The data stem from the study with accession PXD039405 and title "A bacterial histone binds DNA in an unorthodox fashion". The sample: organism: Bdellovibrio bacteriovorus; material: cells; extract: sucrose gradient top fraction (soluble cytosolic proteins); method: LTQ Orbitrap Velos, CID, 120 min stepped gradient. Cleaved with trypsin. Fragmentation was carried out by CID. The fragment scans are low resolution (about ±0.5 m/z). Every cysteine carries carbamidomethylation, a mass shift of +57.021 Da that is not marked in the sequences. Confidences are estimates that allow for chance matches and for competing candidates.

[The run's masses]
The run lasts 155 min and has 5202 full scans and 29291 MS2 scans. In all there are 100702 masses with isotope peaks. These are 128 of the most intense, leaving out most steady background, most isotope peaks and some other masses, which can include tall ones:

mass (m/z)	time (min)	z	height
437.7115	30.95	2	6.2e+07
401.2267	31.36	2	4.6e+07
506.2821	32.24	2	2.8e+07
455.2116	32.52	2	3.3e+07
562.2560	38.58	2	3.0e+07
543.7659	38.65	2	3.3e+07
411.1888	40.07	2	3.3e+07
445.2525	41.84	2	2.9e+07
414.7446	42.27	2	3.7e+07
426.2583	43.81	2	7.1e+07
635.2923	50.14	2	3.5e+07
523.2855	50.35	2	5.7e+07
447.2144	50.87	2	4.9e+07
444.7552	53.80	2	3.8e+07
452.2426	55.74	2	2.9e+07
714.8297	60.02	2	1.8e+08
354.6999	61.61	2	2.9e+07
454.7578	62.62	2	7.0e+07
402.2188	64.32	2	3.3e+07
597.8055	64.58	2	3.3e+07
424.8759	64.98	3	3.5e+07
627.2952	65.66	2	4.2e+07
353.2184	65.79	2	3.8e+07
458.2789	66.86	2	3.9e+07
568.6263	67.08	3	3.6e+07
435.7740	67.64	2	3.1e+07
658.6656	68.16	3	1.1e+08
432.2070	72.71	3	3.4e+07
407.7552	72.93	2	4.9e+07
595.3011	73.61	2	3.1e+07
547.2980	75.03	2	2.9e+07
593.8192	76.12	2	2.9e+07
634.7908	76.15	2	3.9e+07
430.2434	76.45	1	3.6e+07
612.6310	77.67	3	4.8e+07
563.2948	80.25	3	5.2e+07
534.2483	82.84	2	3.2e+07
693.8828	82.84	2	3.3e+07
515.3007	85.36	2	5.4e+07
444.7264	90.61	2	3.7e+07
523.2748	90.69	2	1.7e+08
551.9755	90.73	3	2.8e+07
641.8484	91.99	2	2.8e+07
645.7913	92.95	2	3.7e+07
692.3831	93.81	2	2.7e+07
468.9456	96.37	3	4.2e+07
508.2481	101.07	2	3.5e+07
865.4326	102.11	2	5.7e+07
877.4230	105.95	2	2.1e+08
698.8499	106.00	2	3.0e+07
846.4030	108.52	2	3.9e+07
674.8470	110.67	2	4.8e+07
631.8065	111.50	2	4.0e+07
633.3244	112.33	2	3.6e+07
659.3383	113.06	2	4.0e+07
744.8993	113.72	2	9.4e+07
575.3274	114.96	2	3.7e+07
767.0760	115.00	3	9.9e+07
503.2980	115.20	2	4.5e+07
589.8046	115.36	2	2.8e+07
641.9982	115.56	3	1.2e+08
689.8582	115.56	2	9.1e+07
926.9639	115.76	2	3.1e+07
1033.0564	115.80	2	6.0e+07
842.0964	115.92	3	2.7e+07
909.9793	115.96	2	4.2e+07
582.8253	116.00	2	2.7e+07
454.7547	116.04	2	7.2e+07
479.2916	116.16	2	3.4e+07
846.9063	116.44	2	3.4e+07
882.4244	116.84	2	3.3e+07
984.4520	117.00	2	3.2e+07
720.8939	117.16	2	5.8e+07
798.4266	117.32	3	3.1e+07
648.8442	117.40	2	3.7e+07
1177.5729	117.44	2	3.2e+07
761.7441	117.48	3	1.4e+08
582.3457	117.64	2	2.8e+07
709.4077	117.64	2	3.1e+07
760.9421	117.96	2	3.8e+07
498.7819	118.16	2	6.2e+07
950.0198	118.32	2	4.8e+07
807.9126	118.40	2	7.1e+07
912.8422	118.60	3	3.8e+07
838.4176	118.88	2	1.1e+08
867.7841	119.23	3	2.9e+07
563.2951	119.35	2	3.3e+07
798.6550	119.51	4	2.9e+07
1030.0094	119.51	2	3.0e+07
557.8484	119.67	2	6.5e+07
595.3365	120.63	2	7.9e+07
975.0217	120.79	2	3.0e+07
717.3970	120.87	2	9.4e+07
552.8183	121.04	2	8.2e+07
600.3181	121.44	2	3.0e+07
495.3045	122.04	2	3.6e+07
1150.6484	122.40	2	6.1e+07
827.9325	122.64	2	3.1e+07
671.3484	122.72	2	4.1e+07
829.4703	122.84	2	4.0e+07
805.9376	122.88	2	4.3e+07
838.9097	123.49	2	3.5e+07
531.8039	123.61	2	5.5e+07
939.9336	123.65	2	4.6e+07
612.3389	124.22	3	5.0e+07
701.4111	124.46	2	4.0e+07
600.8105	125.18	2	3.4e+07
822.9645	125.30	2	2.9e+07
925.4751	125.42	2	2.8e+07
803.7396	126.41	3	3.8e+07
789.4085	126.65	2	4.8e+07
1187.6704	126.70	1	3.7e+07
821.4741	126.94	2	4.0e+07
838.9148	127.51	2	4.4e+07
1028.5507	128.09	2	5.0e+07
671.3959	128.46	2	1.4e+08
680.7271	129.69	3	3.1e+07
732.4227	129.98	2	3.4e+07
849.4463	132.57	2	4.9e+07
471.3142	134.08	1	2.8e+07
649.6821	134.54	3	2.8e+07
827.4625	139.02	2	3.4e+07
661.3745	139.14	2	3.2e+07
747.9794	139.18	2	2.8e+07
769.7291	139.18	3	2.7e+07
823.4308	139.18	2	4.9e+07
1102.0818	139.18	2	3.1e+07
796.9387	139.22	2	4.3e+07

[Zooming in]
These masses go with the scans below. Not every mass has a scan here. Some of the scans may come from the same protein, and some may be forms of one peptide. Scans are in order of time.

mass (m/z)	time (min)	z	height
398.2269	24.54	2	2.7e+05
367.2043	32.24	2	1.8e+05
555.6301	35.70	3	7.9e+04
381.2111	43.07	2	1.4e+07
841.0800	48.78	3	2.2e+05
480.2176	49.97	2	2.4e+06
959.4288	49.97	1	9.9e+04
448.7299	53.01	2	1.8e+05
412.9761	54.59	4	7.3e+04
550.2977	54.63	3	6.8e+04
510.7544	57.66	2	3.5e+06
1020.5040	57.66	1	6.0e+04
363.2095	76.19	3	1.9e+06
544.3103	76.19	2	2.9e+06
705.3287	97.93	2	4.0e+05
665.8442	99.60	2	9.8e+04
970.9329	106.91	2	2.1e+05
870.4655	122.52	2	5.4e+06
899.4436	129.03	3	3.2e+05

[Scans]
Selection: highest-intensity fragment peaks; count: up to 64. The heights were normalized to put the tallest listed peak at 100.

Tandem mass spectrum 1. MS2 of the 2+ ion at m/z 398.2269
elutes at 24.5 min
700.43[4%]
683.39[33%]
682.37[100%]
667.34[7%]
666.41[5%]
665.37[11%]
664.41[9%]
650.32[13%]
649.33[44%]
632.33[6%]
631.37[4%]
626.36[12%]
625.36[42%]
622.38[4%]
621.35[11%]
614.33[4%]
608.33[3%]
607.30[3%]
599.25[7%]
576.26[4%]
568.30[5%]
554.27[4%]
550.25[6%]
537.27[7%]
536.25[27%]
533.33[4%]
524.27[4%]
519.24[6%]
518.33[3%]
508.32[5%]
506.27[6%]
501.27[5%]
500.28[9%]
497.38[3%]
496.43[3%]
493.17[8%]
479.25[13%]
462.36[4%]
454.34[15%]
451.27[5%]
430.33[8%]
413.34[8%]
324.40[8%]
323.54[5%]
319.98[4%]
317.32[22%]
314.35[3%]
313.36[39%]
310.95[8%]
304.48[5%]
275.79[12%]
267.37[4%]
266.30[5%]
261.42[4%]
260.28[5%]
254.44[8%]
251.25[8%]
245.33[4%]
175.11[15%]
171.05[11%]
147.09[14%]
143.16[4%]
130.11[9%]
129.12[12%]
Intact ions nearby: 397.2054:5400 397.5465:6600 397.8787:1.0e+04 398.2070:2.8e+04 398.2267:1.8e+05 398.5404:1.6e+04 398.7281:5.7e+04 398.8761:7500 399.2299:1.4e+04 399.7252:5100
Ions assigned: 682.37 y7; 649.33 b7; 625.36 y6; 313.36 y6++; 683.39 y7 isotope; 536.25 b6; 317.32 y3; 454.34 y4; 147.09 y1; 479.25 b5; 650.32 b7 isotope; 129.12 y1-H2O; 626.36 y6 isotope; 665.37 y7-NH3; 621.35 a7; 171.05 b2; 537.27 b6 isotope; 632.33 b7-NH3; 519.24 b6-NH3; 260.28 y2; 568.30 y5; 451.27 a5; 666.41 y7-NH3 isotope; 631.37 b7-H2O; 143.16 a2; 518.33 b6-H2O; 608.33 y6-NH3; 607.30 y6-H2O
Sequences that fit:
* LGGNHGIK [almost certain]
Protein: Methanol dehydrogenase regulatory protein (moxR, Q6MGN9)

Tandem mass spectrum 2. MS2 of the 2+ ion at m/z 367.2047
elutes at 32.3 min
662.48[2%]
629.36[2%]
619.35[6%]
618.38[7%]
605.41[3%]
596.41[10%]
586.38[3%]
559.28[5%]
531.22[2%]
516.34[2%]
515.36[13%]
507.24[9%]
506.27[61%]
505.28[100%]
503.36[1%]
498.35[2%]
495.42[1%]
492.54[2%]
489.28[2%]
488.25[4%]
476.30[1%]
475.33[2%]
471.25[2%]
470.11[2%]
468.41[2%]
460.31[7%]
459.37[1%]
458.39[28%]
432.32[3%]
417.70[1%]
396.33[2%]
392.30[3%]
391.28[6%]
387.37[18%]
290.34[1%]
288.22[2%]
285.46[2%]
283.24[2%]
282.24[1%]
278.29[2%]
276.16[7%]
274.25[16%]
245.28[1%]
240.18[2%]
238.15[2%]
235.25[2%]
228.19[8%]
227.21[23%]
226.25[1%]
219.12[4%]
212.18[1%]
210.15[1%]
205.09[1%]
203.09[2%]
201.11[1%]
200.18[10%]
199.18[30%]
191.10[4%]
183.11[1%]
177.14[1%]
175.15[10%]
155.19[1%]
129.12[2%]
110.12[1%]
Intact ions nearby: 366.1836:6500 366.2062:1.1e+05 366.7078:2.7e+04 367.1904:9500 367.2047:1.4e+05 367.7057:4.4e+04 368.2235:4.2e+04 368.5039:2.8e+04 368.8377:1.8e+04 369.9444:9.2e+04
Ions assigned: 458.39 y4; 387.37 y3; 274.25 y2; 175.15 y1; 276.16 b3; 460.31 b5; 559.28 b6; 605.41 y5; 432.32 a5; 459.37 y4 isotope
Sequences that fit:
* AGM[+15.9949]ALVR [almost certain]
Protein: Methanol dehydrogenase regulatory protein (moxR, Q6MGN9)

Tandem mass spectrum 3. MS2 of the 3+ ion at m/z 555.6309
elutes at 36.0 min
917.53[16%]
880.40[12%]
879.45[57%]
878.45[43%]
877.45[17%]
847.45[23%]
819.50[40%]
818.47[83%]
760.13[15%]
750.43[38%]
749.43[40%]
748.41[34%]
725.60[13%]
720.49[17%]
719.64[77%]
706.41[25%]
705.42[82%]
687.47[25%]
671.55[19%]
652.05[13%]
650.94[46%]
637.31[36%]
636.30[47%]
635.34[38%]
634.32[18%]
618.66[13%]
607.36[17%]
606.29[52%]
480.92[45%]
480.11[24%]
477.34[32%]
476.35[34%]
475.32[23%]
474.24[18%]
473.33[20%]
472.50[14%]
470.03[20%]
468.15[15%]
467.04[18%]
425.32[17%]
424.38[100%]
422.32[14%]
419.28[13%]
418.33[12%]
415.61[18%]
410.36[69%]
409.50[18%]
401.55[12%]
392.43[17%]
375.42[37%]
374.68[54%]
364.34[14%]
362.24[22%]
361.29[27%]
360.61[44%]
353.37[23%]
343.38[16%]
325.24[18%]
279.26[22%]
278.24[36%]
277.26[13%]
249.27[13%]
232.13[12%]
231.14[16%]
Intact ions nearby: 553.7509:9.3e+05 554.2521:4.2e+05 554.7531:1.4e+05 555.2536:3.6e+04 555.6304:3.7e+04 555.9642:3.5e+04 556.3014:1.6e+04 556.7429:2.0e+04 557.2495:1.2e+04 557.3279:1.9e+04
Ions assigned: 424.38 b7++; 818.47 y7; 705.42 y6; 719.64 y12++; 374.68 b6++; 606.29 y5; 650.94 y11++; 480.92 b8++; 819.50 y7 isotope; 748.41 b6; 477.34 y4; 706.41 y6 isotope; 847.45 b7; 353.37 y6++; 362.24 y3; 325.24 b5++; 607.36 y5 isotope; 917.53 y8; 760.13 b13++
Sequences that fit:
* NLHHM[+15.9949]VVIVEDSKK [almost certain]
Protein: diphosphomevalonate decarboxylase (Bd1629, Q6MMJ9)

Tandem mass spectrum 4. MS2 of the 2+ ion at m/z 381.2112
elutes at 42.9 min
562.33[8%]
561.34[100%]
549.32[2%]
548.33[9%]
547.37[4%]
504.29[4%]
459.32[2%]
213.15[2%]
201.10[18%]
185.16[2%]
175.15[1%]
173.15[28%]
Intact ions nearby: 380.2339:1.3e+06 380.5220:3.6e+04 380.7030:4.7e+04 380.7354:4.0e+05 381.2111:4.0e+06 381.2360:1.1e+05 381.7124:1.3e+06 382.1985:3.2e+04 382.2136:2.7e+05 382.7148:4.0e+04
Ions assigned: 561.34 y5; 173.15 a2; 201.10 b2; 562.33 y5 isotope; 504.29 y4; 175.15 y1
Sequences that fit:
* SLGDITR [about even]
* SLGESIR [less likely]

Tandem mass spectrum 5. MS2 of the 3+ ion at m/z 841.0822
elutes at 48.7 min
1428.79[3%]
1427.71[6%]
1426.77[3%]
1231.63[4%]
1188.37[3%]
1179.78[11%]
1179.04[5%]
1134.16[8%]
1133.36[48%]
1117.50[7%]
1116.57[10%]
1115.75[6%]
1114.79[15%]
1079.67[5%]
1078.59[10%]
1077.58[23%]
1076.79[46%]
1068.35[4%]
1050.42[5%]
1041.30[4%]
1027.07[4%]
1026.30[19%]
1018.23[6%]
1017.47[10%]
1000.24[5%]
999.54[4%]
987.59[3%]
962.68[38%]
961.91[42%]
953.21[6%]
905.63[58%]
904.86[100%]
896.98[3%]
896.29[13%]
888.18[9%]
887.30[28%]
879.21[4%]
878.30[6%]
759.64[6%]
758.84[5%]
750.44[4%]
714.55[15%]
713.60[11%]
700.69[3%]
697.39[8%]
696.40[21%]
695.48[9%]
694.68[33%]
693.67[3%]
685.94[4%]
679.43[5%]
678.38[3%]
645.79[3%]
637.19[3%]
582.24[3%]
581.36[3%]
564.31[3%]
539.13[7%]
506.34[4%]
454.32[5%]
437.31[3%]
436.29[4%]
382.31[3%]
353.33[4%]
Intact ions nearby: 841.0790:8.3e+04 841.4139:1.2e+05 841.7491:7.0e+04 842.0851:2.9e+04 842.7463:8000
Ions assigned: 904.86 y15++; 1133.36 y19++; 1076.79 y18++; 961.91 y16++; 694.68 b12-H2O++; 887.30 b15-H2O++ or b15-NH3++; 696.40 b6-NH3; 1026.30 y17++; 714.55 y12++; 1114.79 b19-H2O++; 1116.57 y9; 1017.47 y17-NH3++ or y17-H2O++; 697.39 b6-NH3 isotope; 1117.50 y9 isotope; 1427.71 y12; 454.32 b4-NH3; 506.34 y4; 1231.63 y10; 1428.79 y12 isotope; 987.59 y8; 582.24 b5-NH3; 581.36 b5-H2O; 645.79 b11++
Sequences that fit:
* QQITQNPQRPVN[+0.9840]EQQPQTEEK [highly likely]
Protein: Sec-independent protein translocase protein TatA (tatA, Q6MK41)

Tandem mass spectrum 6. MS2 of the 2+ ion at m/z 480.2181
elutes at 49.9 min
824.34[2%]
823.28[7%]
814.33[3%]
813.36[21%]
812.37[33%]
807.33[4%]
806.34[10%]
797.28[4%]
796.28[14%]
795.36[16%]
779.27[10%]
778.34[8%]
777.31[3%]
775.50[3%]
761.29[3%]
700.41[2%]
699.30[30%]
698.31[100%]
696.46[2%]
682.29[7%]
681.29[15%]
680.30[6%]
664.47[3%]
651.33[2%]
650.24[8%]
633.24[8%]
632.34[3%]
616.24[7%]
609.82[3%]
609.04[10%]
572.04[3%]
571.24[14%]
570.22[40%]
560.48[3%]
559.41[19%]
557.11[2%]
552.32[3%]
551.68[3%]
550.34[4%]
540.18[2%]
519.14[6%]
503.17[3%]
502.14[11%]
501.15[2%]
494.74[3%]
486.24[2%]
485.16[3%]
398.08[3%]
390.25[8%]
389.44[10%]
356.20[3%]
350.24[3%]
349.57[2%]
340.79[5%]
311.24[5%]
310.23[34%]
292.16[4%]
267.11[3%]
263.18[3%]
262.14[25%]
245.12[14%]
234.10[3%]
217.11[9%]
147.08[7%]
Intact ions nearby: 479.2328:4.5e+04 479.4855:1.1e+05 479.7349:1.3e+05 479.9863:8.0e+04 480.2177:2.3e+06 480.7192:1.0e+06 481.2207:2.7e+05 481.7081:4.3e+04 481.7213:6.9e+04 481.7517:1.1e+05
Ions assigned: 698.31 y5; 570.22 y4; 310.23 y2; 812.37 y6; 699.30 y5 isotope; 262.14 b2; 813.36 b6; 795.36 b6-H2O or y6-NH3; 681.29 y5-NH3; 245.12 b2-NH3; 571.24 y4 isotope; 502.14 b4-NH3; 633.24 b5-NH3; 650.24 b5; 147.08 y1; 682.29 y5-NH3 isotope; 519.14 b4; 680.30 y5-H2O; 292.16 y2-H2O; 814.33 b6 isotope; 632.34 b5-H2O; 503.17 b4-NH3 isotope; 234.10 a2; 552.32 y4-H2O; 501.15 b4-H2O; 651.33 b5 isotope
Sequences that fit:
* FNQEMYK [almost certain]
Protein: peptidylprolyl isomerase (ppiD, Q6MRQ5)

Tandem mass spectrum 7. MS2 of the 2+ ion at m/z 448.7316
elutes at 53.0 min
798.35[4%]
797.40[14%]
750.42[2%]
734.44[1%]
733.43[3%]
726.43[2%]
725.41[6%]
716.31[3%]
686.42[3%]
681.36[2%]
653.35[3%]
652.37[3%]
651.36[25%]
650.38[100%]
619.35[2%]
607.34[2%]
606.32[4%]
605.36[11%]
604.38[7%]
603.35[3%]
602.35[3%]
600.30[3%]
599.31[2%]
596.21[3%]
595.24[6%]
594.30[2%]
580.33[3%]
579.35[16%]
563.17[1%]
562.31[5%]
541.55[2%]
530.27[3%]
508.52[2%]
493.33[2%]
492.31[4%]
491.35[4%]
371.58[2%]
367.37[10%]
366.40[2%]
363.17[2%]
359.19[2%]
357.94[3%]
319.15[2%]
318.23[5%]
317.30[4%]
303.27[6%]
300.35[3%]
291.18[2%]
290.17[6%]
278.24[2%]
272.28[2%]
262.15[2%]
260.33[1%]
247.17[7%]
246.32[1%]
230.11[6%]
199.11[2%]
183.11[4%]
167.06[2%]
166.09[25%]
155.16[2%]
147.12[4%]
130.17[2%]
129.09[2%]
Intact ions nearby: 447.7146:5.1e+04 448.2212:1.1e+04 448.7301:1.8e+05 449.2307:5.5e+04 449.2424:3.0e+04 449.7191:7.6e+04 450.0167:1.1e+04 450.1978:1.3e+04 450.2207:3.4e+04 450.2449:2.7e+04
Ions assigned: 650.38 y6; 651.36 b6; 579.35 y5; 797.40 y7; 247.17 b2; 303.27 y3; 318.23 b3; 562.31 y5-NH3; 147.12 y1; 798.35 y7 isotope; 580.33 y5 isotope; 652.37 b6 isotope; 750.42 b7; 594.30 b5; 563.17 y5-NH3 isotope
Sequences that fit:
* VM[+15.9949]AFEGVK [almost certain]
Protein: diphosphomevalonate decarboxylase (Bd1629, Q6MMJ9)

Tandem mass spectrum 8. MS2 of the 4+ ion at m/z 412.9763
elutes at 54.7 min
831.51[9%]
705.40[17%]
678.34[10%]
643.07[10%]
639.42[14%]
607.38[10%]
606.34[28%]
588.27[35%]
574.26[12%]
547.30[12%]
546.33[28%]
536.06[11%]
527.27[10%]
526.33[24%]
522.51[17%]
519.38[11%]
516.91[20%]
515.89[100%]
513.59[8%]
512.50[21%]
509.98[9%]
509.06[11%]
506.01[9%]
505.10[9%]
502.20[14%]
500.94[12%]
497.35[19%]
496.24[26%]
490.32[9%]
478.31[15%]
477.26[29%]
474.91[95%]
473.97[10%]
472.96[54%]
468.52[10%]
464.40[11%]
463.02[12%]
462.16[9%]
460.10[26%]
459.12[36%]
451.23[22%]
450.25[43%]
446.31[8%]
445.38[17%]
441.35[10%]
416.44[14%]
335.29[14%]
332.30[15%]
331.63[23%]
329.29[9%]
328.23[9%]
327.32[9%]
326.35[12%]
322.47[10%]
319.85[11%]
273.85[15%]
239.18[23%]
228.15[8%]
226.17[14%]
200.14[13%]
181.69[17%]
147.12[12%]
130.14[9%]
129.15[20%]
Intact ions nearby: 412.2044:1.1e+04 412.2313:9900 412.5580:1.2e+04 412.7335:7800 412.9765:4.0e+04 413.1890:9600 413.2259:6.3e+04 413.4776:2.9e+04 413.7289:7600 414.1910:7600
Relative to scan 3, the neutral mass is about 15.99 Da lighter. Shared peaks include scan 3's y4, y5 and y6. Moved by the same mass, divided by the ion's charge: that scan's b7 to 831.51, b7++ to 416.44, b8++ to 472.96, y11++ to 643.07.
Ions assigned: 474.91 y12+++; 472.96 b8++; 450.25 y8-H2O++; 459.12 b12+++ or y8++; 588.27 y5-H2O; 477.26 y4; 606.34 y5; 705.40 y6; 522.51 b9++; 416.44 b7++; 502.20 b4; 200.14 a2; 147.12 y1; 574.26 y10++; 509.06 y9++; 607.38 y5 isotope; 643.07 y11++; 831.51 b7; 228.15 b2
Sequences that fit:
* NLHHMVVIVEDSKK [almost certain]
Protein: diphosphomevalonate decarboxylase (Bd1629, Q6MMJ9)

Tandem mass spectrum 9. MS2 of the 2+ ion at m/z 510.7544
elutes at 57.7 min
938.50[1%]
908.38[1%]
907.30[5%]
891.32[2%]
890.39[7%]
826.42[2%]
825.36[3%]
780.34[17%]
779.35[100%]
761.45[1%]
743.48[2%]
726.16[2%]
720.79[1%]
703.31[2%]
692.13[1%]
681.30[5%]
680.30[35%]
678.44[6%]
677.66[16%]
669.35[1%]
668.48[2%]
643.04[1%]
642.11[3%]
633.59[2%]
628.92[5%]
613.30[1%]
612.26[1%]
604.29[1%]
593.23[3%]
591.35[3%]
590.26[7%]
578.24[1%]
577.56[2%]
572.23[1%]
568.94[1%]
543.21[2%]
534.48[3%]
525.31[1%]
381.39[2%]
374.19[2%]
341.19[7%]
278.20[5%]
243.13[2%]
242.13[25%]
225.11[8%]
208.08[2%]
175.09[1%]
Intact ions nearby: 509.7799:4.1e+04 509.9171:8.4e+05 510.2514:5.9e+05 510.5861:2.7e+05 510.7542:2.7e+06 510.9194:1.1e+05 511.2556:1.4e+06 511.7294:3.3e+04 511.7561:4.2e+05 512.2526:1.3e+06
Ions assigned: 779.35 y7; 680.30 y6; 242.13 b2; 780.34 y7 isotope; 225.11 b2-NH3; 890.39 y8-NH3; 341.19 b3; 681.30 y6 isotope; 278.20 y2; 907.30 y8; 593.23 y5; 891.32 y8-NH3 isotope; 543.21 b5; 908.38 y8 isotope
Sequences that fit:
* IQVSDAEMK [almost certain]
Protein: peptidylprolyl isomerase (ppiD, Q6MRQ5)

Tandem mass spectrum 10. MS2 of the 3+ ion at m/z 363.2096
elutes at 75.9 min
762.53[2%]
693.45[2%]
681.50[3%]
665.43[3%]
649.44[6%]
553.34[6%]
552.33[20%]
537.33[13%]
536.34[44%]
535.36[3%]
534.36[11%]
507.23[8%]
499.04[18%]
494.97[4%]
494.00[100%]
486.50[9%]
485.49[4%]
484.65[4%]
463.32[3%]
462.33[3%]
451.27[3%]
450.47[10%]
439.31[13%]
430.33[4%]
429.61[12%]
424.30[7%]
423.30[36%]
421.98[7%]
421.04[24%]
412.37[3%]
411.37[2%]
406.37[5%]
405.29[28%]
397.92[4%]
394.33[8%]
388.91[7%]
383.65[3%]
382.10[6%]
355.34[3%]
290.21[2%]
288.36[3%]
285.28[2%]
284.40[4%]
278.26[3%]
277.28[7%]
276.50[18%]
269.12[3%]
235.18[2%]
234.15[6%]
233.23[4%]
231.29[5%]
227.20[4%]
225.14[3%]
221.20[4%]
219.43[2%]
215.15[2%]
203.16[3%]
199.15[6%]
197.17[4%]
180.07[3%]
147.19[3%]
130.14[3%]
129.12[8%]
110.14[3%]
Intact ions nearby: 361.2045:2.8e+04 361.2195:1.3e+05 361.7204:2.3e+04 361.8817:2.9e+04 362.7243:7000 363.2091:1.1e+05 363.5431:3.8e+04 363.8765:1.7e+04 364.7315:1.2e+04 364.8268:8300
Ions assigned: 494.00 y8++; 536.34 y4; 423.30 y3; 405.29 y3-H2O; 552.33 b5; 439.31 b4; 537.33 y4 isotope; 534.36 b5-H2O; 450.47 y7++; 424.30 y3 isotope; 553.34 b5 isotope; 649.44 y5; 406.37 y3-H2O isotope; 665.43 b6; 147.19 y1; 110.14 imm H; 535.36 b5-H2O isotope; 762.53 y6
Sequences that fit:
* TSHILIEFK [almost certain]
Protein: peptidylprolyl isomerase (ppiD, Q6MRQ5)

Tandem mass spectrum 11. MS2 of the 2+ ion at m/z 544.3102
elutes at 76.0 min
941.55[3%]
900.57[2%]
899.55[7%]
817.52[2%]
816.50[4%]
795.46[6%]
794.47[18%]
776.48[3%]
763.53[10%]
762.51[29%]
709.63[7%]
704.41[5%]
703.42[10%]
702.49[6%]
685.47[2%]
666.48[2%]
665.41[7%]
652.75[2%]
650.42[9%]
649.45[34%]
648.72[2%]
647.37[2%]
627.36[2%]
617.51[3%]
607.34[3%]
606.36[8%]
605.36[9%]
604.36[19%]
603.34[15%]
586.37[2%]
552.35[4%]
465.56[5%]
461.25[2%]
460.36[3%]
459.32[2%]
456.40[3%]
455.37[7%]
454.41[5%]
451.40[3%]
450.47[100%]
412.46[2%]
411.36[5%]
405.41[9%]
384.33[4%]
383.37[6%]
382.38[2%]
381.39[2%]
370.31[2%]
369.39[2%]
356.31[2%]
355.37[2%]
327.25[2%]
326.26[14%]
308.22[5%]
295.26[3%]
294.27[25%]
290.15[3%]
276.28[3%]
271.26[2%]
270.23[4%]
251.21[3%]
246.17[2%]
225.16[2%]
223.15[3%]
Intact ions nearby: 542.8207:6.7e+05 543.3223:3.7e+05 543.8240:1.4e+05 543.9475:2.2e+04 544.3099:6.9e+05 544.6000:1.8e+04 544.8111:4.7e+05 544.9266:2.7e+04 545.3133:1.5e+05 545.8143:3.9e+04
Same neutral mass as scan 10, at another charge and at about the same time. Shared peaks include that scan's b5, b6, y5, y6 and y7++.
Ions assigned: 450.47 y7++; 649.45 y5; 762.51 y6; 294.27 y2; 794.47 b7; 326.26 b3; 763.53 y6 isotope; 650.42 y5 isotope; 899.55 y7; 665.41 b6; 795.46 b7 isotope; 308.22 b3-H2O; 552.35 b5; 941.55 b8; 776.48 b7-H2O; 276.28 y2-H2O; 647.37 b6-H2O; 900.57 y7 isotope; 666.48 b6 isotope
Sequences that fit:
* TSHILIEFK [almost certain]
Protein: peptidylprolyl isomerase (ppiD, Q6MRQ5)

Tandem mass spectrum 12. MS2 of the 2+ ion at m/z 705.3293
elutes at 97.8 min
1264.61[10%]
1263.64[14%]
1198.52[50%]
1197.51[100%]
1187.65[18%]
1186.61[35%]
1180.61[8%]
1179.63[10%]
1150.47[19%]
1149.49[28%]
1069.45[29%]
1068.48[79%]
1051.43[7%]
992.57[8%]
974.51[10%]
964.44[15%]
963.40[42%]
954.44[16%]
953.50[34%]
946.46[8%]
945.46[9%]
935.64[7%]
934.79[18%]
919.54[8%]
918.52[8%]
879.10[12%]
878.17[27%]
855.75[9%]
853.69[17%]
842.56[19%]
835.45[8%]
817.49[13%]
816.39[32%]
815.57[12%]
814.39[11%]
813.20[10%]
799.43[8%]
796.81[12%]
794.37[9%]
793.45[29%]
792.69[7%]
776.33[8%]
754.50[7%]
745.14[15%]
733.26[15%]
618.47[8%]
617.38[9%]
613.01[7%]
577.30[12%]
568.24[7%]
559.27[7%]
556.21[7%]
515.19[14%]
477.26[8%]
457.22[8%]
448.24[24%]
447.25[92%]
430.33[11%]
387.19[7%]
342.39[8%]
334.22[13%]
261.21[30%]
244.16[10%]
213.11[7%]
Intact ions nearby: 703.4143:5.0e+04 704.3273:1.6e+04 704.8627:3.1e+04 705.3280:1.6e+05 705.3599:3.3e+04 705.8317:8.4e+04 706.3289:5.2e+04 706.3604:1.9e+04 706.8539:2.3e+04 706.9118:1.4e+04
Ions assigned: 1197.51 y9; 447.25 y3; 1068.48 y8; 1198.52 y9 isotope; 963.40 b8; 953.50 y7; 816.39 b7; 261.21 y2; 793.45 y6; 1069.45 y8 isotope; 1149.49 b9; 448.24 y3 isotope; 1150.47 b9 isotope; 954.44 y7 isotope; 964.44 b8 isotope; 1263.64 b10; 817.49 b7 isotope; 577.30 y4-NH3; 430.33 y3-NH3; 1264.61 b10 isotope; 244.16 y2-NH3; 617.38 b5; 945.46 b8-H2O; 794.37 y6 isotope; 457.22 b4; 477.26 y7++; 799.43 b7-NH3; 776.33 y6-NH3; 213.11 b2; 1051.43 y8-NH3
Sequences that fit:
* VLEDCQAFWNK [almost certain]
Protein: diphosphomevalonate decarboxylase (Bd1629, Q6MMJ9)

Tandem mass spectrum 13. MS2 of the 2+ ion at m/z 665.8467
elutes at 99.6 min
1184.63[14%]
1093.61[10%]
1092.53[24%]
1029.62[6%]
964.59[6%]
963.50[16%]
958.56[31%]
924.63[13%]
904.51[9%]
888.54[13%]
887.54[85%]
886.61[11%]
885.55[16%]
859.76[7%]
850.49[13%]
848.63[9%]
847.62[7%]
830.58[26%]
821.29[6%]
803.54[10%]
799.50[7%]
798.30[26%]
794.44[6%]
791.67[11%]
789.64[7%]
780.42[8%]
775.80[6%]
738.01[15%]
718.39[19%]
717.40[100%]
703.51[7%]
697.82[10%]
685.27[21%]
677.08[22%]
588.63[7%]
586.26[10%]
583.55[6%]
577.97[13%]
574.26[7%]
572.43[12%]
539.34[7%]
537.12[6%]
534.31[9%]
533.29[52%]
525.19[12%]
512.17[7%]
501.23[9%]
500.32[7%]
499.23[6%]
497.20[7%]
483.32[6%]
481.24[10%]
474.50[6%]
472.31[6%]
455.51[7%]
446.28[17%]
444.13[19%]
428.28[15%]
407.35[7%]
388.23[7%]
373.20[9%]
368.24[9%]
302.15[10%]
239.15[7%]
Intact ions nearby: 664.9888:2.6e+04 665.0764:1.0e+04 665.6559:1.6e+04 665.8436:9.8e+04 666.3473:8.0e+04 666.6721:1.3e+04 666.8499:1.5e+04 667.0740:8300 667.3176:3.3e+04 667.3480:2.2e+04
Ions assigned: 1092.53 y8; 446.28 y3; 885.55 b7; 963.50 y7; 428.28 y3-H2O; 1184.63 b9; 850.49 y6; 886.61 b7 isotope; 1093.61 y8 isotope; 481.24 b4; 368.24 b3; 239.15 b2; 703.51 y5; 574.26 y4; 964.59 y7 isotope
Sequences that fit:
* THEIFEQIWK [highly likely]
Protein: ABC-type organic solvent resistance transporter, permease protein (Bd3805, Q6MGW4)

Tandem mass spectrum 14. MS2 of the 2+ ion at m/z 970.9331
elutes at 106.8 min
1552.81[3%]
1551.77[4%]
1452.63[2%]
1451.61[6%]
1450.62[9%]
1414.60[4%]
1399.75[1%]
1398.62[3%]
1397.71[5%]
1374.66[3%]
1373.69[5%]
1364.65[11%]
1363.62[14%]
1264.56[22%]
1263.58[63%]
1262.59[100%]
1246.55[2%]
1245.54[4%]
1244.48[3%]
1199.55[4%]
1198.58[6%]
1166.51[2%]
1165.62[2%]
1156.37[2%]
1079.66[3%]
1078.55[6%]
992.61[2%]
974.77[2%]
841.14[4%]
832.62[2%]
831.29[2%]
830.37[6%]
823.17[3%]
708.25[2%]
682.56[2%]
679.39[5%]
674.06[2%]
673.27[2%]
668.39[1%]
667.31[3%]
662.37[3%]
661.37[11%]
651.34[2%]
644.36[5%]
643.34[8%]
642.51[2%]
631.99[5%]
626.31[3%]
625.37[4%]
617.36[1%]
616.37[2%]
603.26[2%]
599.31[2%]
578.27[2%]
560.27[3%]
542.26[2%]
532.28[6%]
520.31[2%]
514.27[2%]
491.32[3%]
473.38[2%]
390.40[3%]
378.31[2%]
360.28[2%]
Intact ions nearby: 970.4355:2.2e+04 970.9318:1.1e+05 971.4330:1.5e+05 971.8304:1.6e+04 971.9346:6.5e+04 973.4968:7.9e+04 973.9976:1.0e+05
Ions assigned: 1262.59 y11; 1263.58 y11 isotope; 1363.62 y12; 1364.65 y12 isotope; 661.37 b6-H2O; 1450.62 y13; 830.37 y7; 1078.55 y9; 1451.61 y13 isotope; 631.99 y11++; 679.39 b6; 1245.54 y11-NH3; 841.14 y15++; 1551.77 y14; 667.31 y6; 491.32 b4; 1552.81 y14 isotope; 1244.48 y11-H2O; 1079.66 y9 isotope; 560.27 b5-H2O; 1246.55 y11-NH3 isotope; 1165.62 y10; 520.31 y5; 1166.51 y10 isotope; 831.29 y7 isotope; 668.39 y6 isotope
Sequences that fit:
* LFETSTPSFTYM[+15.9949]NDGSK [almost certain]
Protein: diphosphomevalonate decarboxylase (Bd1629, Q6MMJ9)

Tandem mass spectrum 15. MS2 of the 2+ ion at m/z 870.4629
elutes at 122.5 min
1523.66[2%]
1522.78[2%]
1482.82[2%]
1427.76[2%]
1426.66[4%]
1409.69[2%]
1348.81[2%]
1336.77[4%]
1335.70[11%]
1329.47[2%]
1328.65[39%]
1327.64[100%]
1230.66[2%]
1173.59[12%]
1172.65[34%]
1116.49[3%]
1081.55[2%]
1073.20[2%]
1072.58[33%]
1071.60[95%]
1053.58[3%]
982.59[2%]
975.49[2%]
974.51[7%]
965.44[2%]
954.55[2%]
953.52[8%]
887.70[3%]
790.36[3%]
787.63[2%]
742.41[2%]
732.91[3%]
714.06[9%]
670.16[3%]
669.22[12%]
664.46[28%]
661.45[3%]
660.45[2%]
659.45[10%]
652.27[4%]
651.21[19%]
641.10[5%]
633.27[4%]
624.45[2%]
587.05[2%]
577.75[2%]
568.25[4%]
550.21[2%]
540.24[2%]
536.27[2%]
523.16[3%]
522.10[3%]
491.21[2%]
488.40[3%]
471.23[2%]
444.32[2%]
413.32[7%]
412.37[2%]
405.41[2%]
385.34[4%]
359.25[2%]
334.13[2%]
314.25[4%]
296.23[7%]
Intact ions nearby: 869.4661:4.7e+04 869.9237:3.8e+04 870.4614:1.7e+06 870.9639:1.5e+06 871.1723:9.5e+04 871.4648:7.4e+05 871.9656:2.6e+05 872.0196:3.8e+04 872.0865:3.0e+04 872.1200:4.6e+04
Ions assigned: 1327.64 y11; 1328.65 y11 isotope; 664.46 y11++; 714.06 y12++; 953.52 y8; 413.32 b4; 296.23 b3-H2O; 385.34 a4; 314.25 b3; 1426.66 y12; 1116.49 y9; 790.36 y7; 661.45 y6; 1230.66 y10; 1427.76 y12 isotope; 954.55 y8 isotope
Sequences that fit:
* VTLVPNYYEAVVNMK [highly likely]
Protein: peptidylprolyl isomerase (ppiD, Q6MRQ5)

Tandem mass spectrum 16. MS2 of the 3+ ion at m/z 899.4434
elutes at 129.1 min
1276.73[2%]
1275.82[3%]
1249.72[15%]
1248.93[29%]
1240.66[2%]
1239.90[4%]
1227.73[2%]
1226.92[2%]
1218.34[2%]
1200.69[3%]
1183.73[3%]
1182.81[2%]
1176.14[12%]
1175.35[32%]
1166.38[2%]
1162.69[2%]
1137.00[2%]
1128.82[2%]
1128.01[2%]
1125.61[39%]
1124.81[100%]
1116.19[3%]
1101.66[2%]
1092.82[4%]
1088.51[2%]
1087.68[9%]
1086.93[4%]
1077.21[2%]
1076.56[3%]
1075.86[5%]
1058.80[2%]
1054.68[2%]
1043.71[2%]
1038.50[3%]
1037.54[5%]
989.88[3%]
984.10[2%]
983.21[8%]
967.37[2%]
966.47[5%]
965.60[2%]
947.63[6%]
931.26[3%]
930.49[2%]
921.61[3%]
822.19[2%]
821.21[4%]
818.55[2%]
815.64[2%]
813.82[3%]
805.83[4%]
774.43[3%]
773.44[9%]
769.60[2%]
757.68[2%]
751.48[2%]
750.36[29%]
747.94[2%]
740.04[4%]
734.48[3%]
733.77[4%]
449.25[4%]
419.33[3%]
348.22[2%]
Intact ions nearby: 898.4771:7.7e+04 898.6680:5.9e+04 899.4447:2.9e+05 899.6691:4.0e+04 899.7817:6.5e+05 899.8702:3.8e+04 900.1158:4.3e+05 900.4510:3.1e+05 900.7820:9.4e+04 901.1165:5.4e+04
Ions assigned: 1124.81 y18++; 1175.35 y19++; 750.36 y18+++; 1248.93 y20++; 1087.68 b18++; 983.21 y16++; 947.63 y15++; 966.47 y8; 1037.54 y9; 449.25 b4; 733.77 y12++; 1200.69 y10; 1275.82 b21++; 1038.50 y9 isotope; 930.49 b15++; 967.37 y8 isotope; 348.22 b3
Sequences that fit:
* SLFTPWALWQHEYAEPM[+15.9949]AFEVK [highly likely]
Protein: diphosphomevalonate decarboxylase (Bd1629, Q6MMJ9)

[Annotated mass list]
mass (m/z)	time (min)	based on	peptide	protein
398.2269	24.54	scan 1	LGGNHGIK	moxR
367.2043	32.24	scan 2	AGM[+15.9949]ALVR	moxR
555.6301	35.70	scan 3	NLHHM[+15.9949]VVIVEDSKK	diphosphomevalonate decarboxylase (Q6MMJ9)
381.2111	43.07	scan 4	SLGDITR (only a guess)	-
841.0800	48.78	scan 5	QQITQNPQRPVN[+0.9840]EQQPQTEEK	tatA
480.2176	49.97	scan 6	FNQEMYK	ppiD
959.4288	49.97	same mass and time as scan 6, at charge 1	FNQEMYK	ppiD
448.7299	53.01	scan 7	VM[+15.9949]AFEGVK	diphosphomevalonate decarboxylase (Q6MMJ9)
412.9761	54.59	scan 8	NLHHMVVIVEDSKK	diphosphomevalonate decarboxylase (Q6MMJ9)
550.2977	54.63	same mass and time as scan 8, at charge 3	NLHHMVVIVEDSKK	diphosphomevalonate decarboxylase (Q6MMJ9)
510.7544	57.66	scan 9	IQVSDAEMK	ppiD
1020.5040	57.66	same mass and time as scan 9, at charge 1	IQVSDAEMK	ppiD
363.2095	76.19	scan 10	TSHILIEFK	ppiD
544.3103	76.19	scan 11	TSHILIEFK	ppiD
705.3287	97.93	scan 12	VLEDCQAFWNK	diphosphomevalonate decarboxylase (Q6MMJ9)
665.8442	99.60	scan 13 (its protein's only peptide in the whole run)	THEIFEQIWK	ABC-type organic solvent resistance transporter, permease protein (Q6MGW4) (rests on one peptide)
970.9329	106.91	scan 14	LFETSTPSFTYM[+15.9949]NDGSK	diphosphomevalonate decarboxylase (Q6MMJ9)
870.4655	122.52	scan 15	VTLVPNYYEAVVNMK	ppiD
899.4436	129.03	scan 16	SLFTPWALWQHEYAEPM[+15.9949]AFEVK	diphosphomevalonate decarboxylase (Q6MMJ9)

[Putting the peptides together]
- Scans 1 and 2: 2 peptides of Methanol dehydrogenase regulatory protein (moxR, Q6MGN9). These scans cover residues 267-273 and 304-311 of its 328 residues.
- Scans 3, 7, 8, 12, 14 and 16: 5 peptides of diphosphomevalonate decarboxylase (Bd1629, Q6MMJ9). These scans cover residues 155-190, 247-263, 265-275 and 315-322 of its 326 residues.
- Scans 6, 9, 10, 11 and 15: 4 peptides of peptidylprolyl isomerase (ppiD, Q6MRQ5). These scans cover residues 86-92, 106-114, 125-133 and 188-202 of its 269 residues.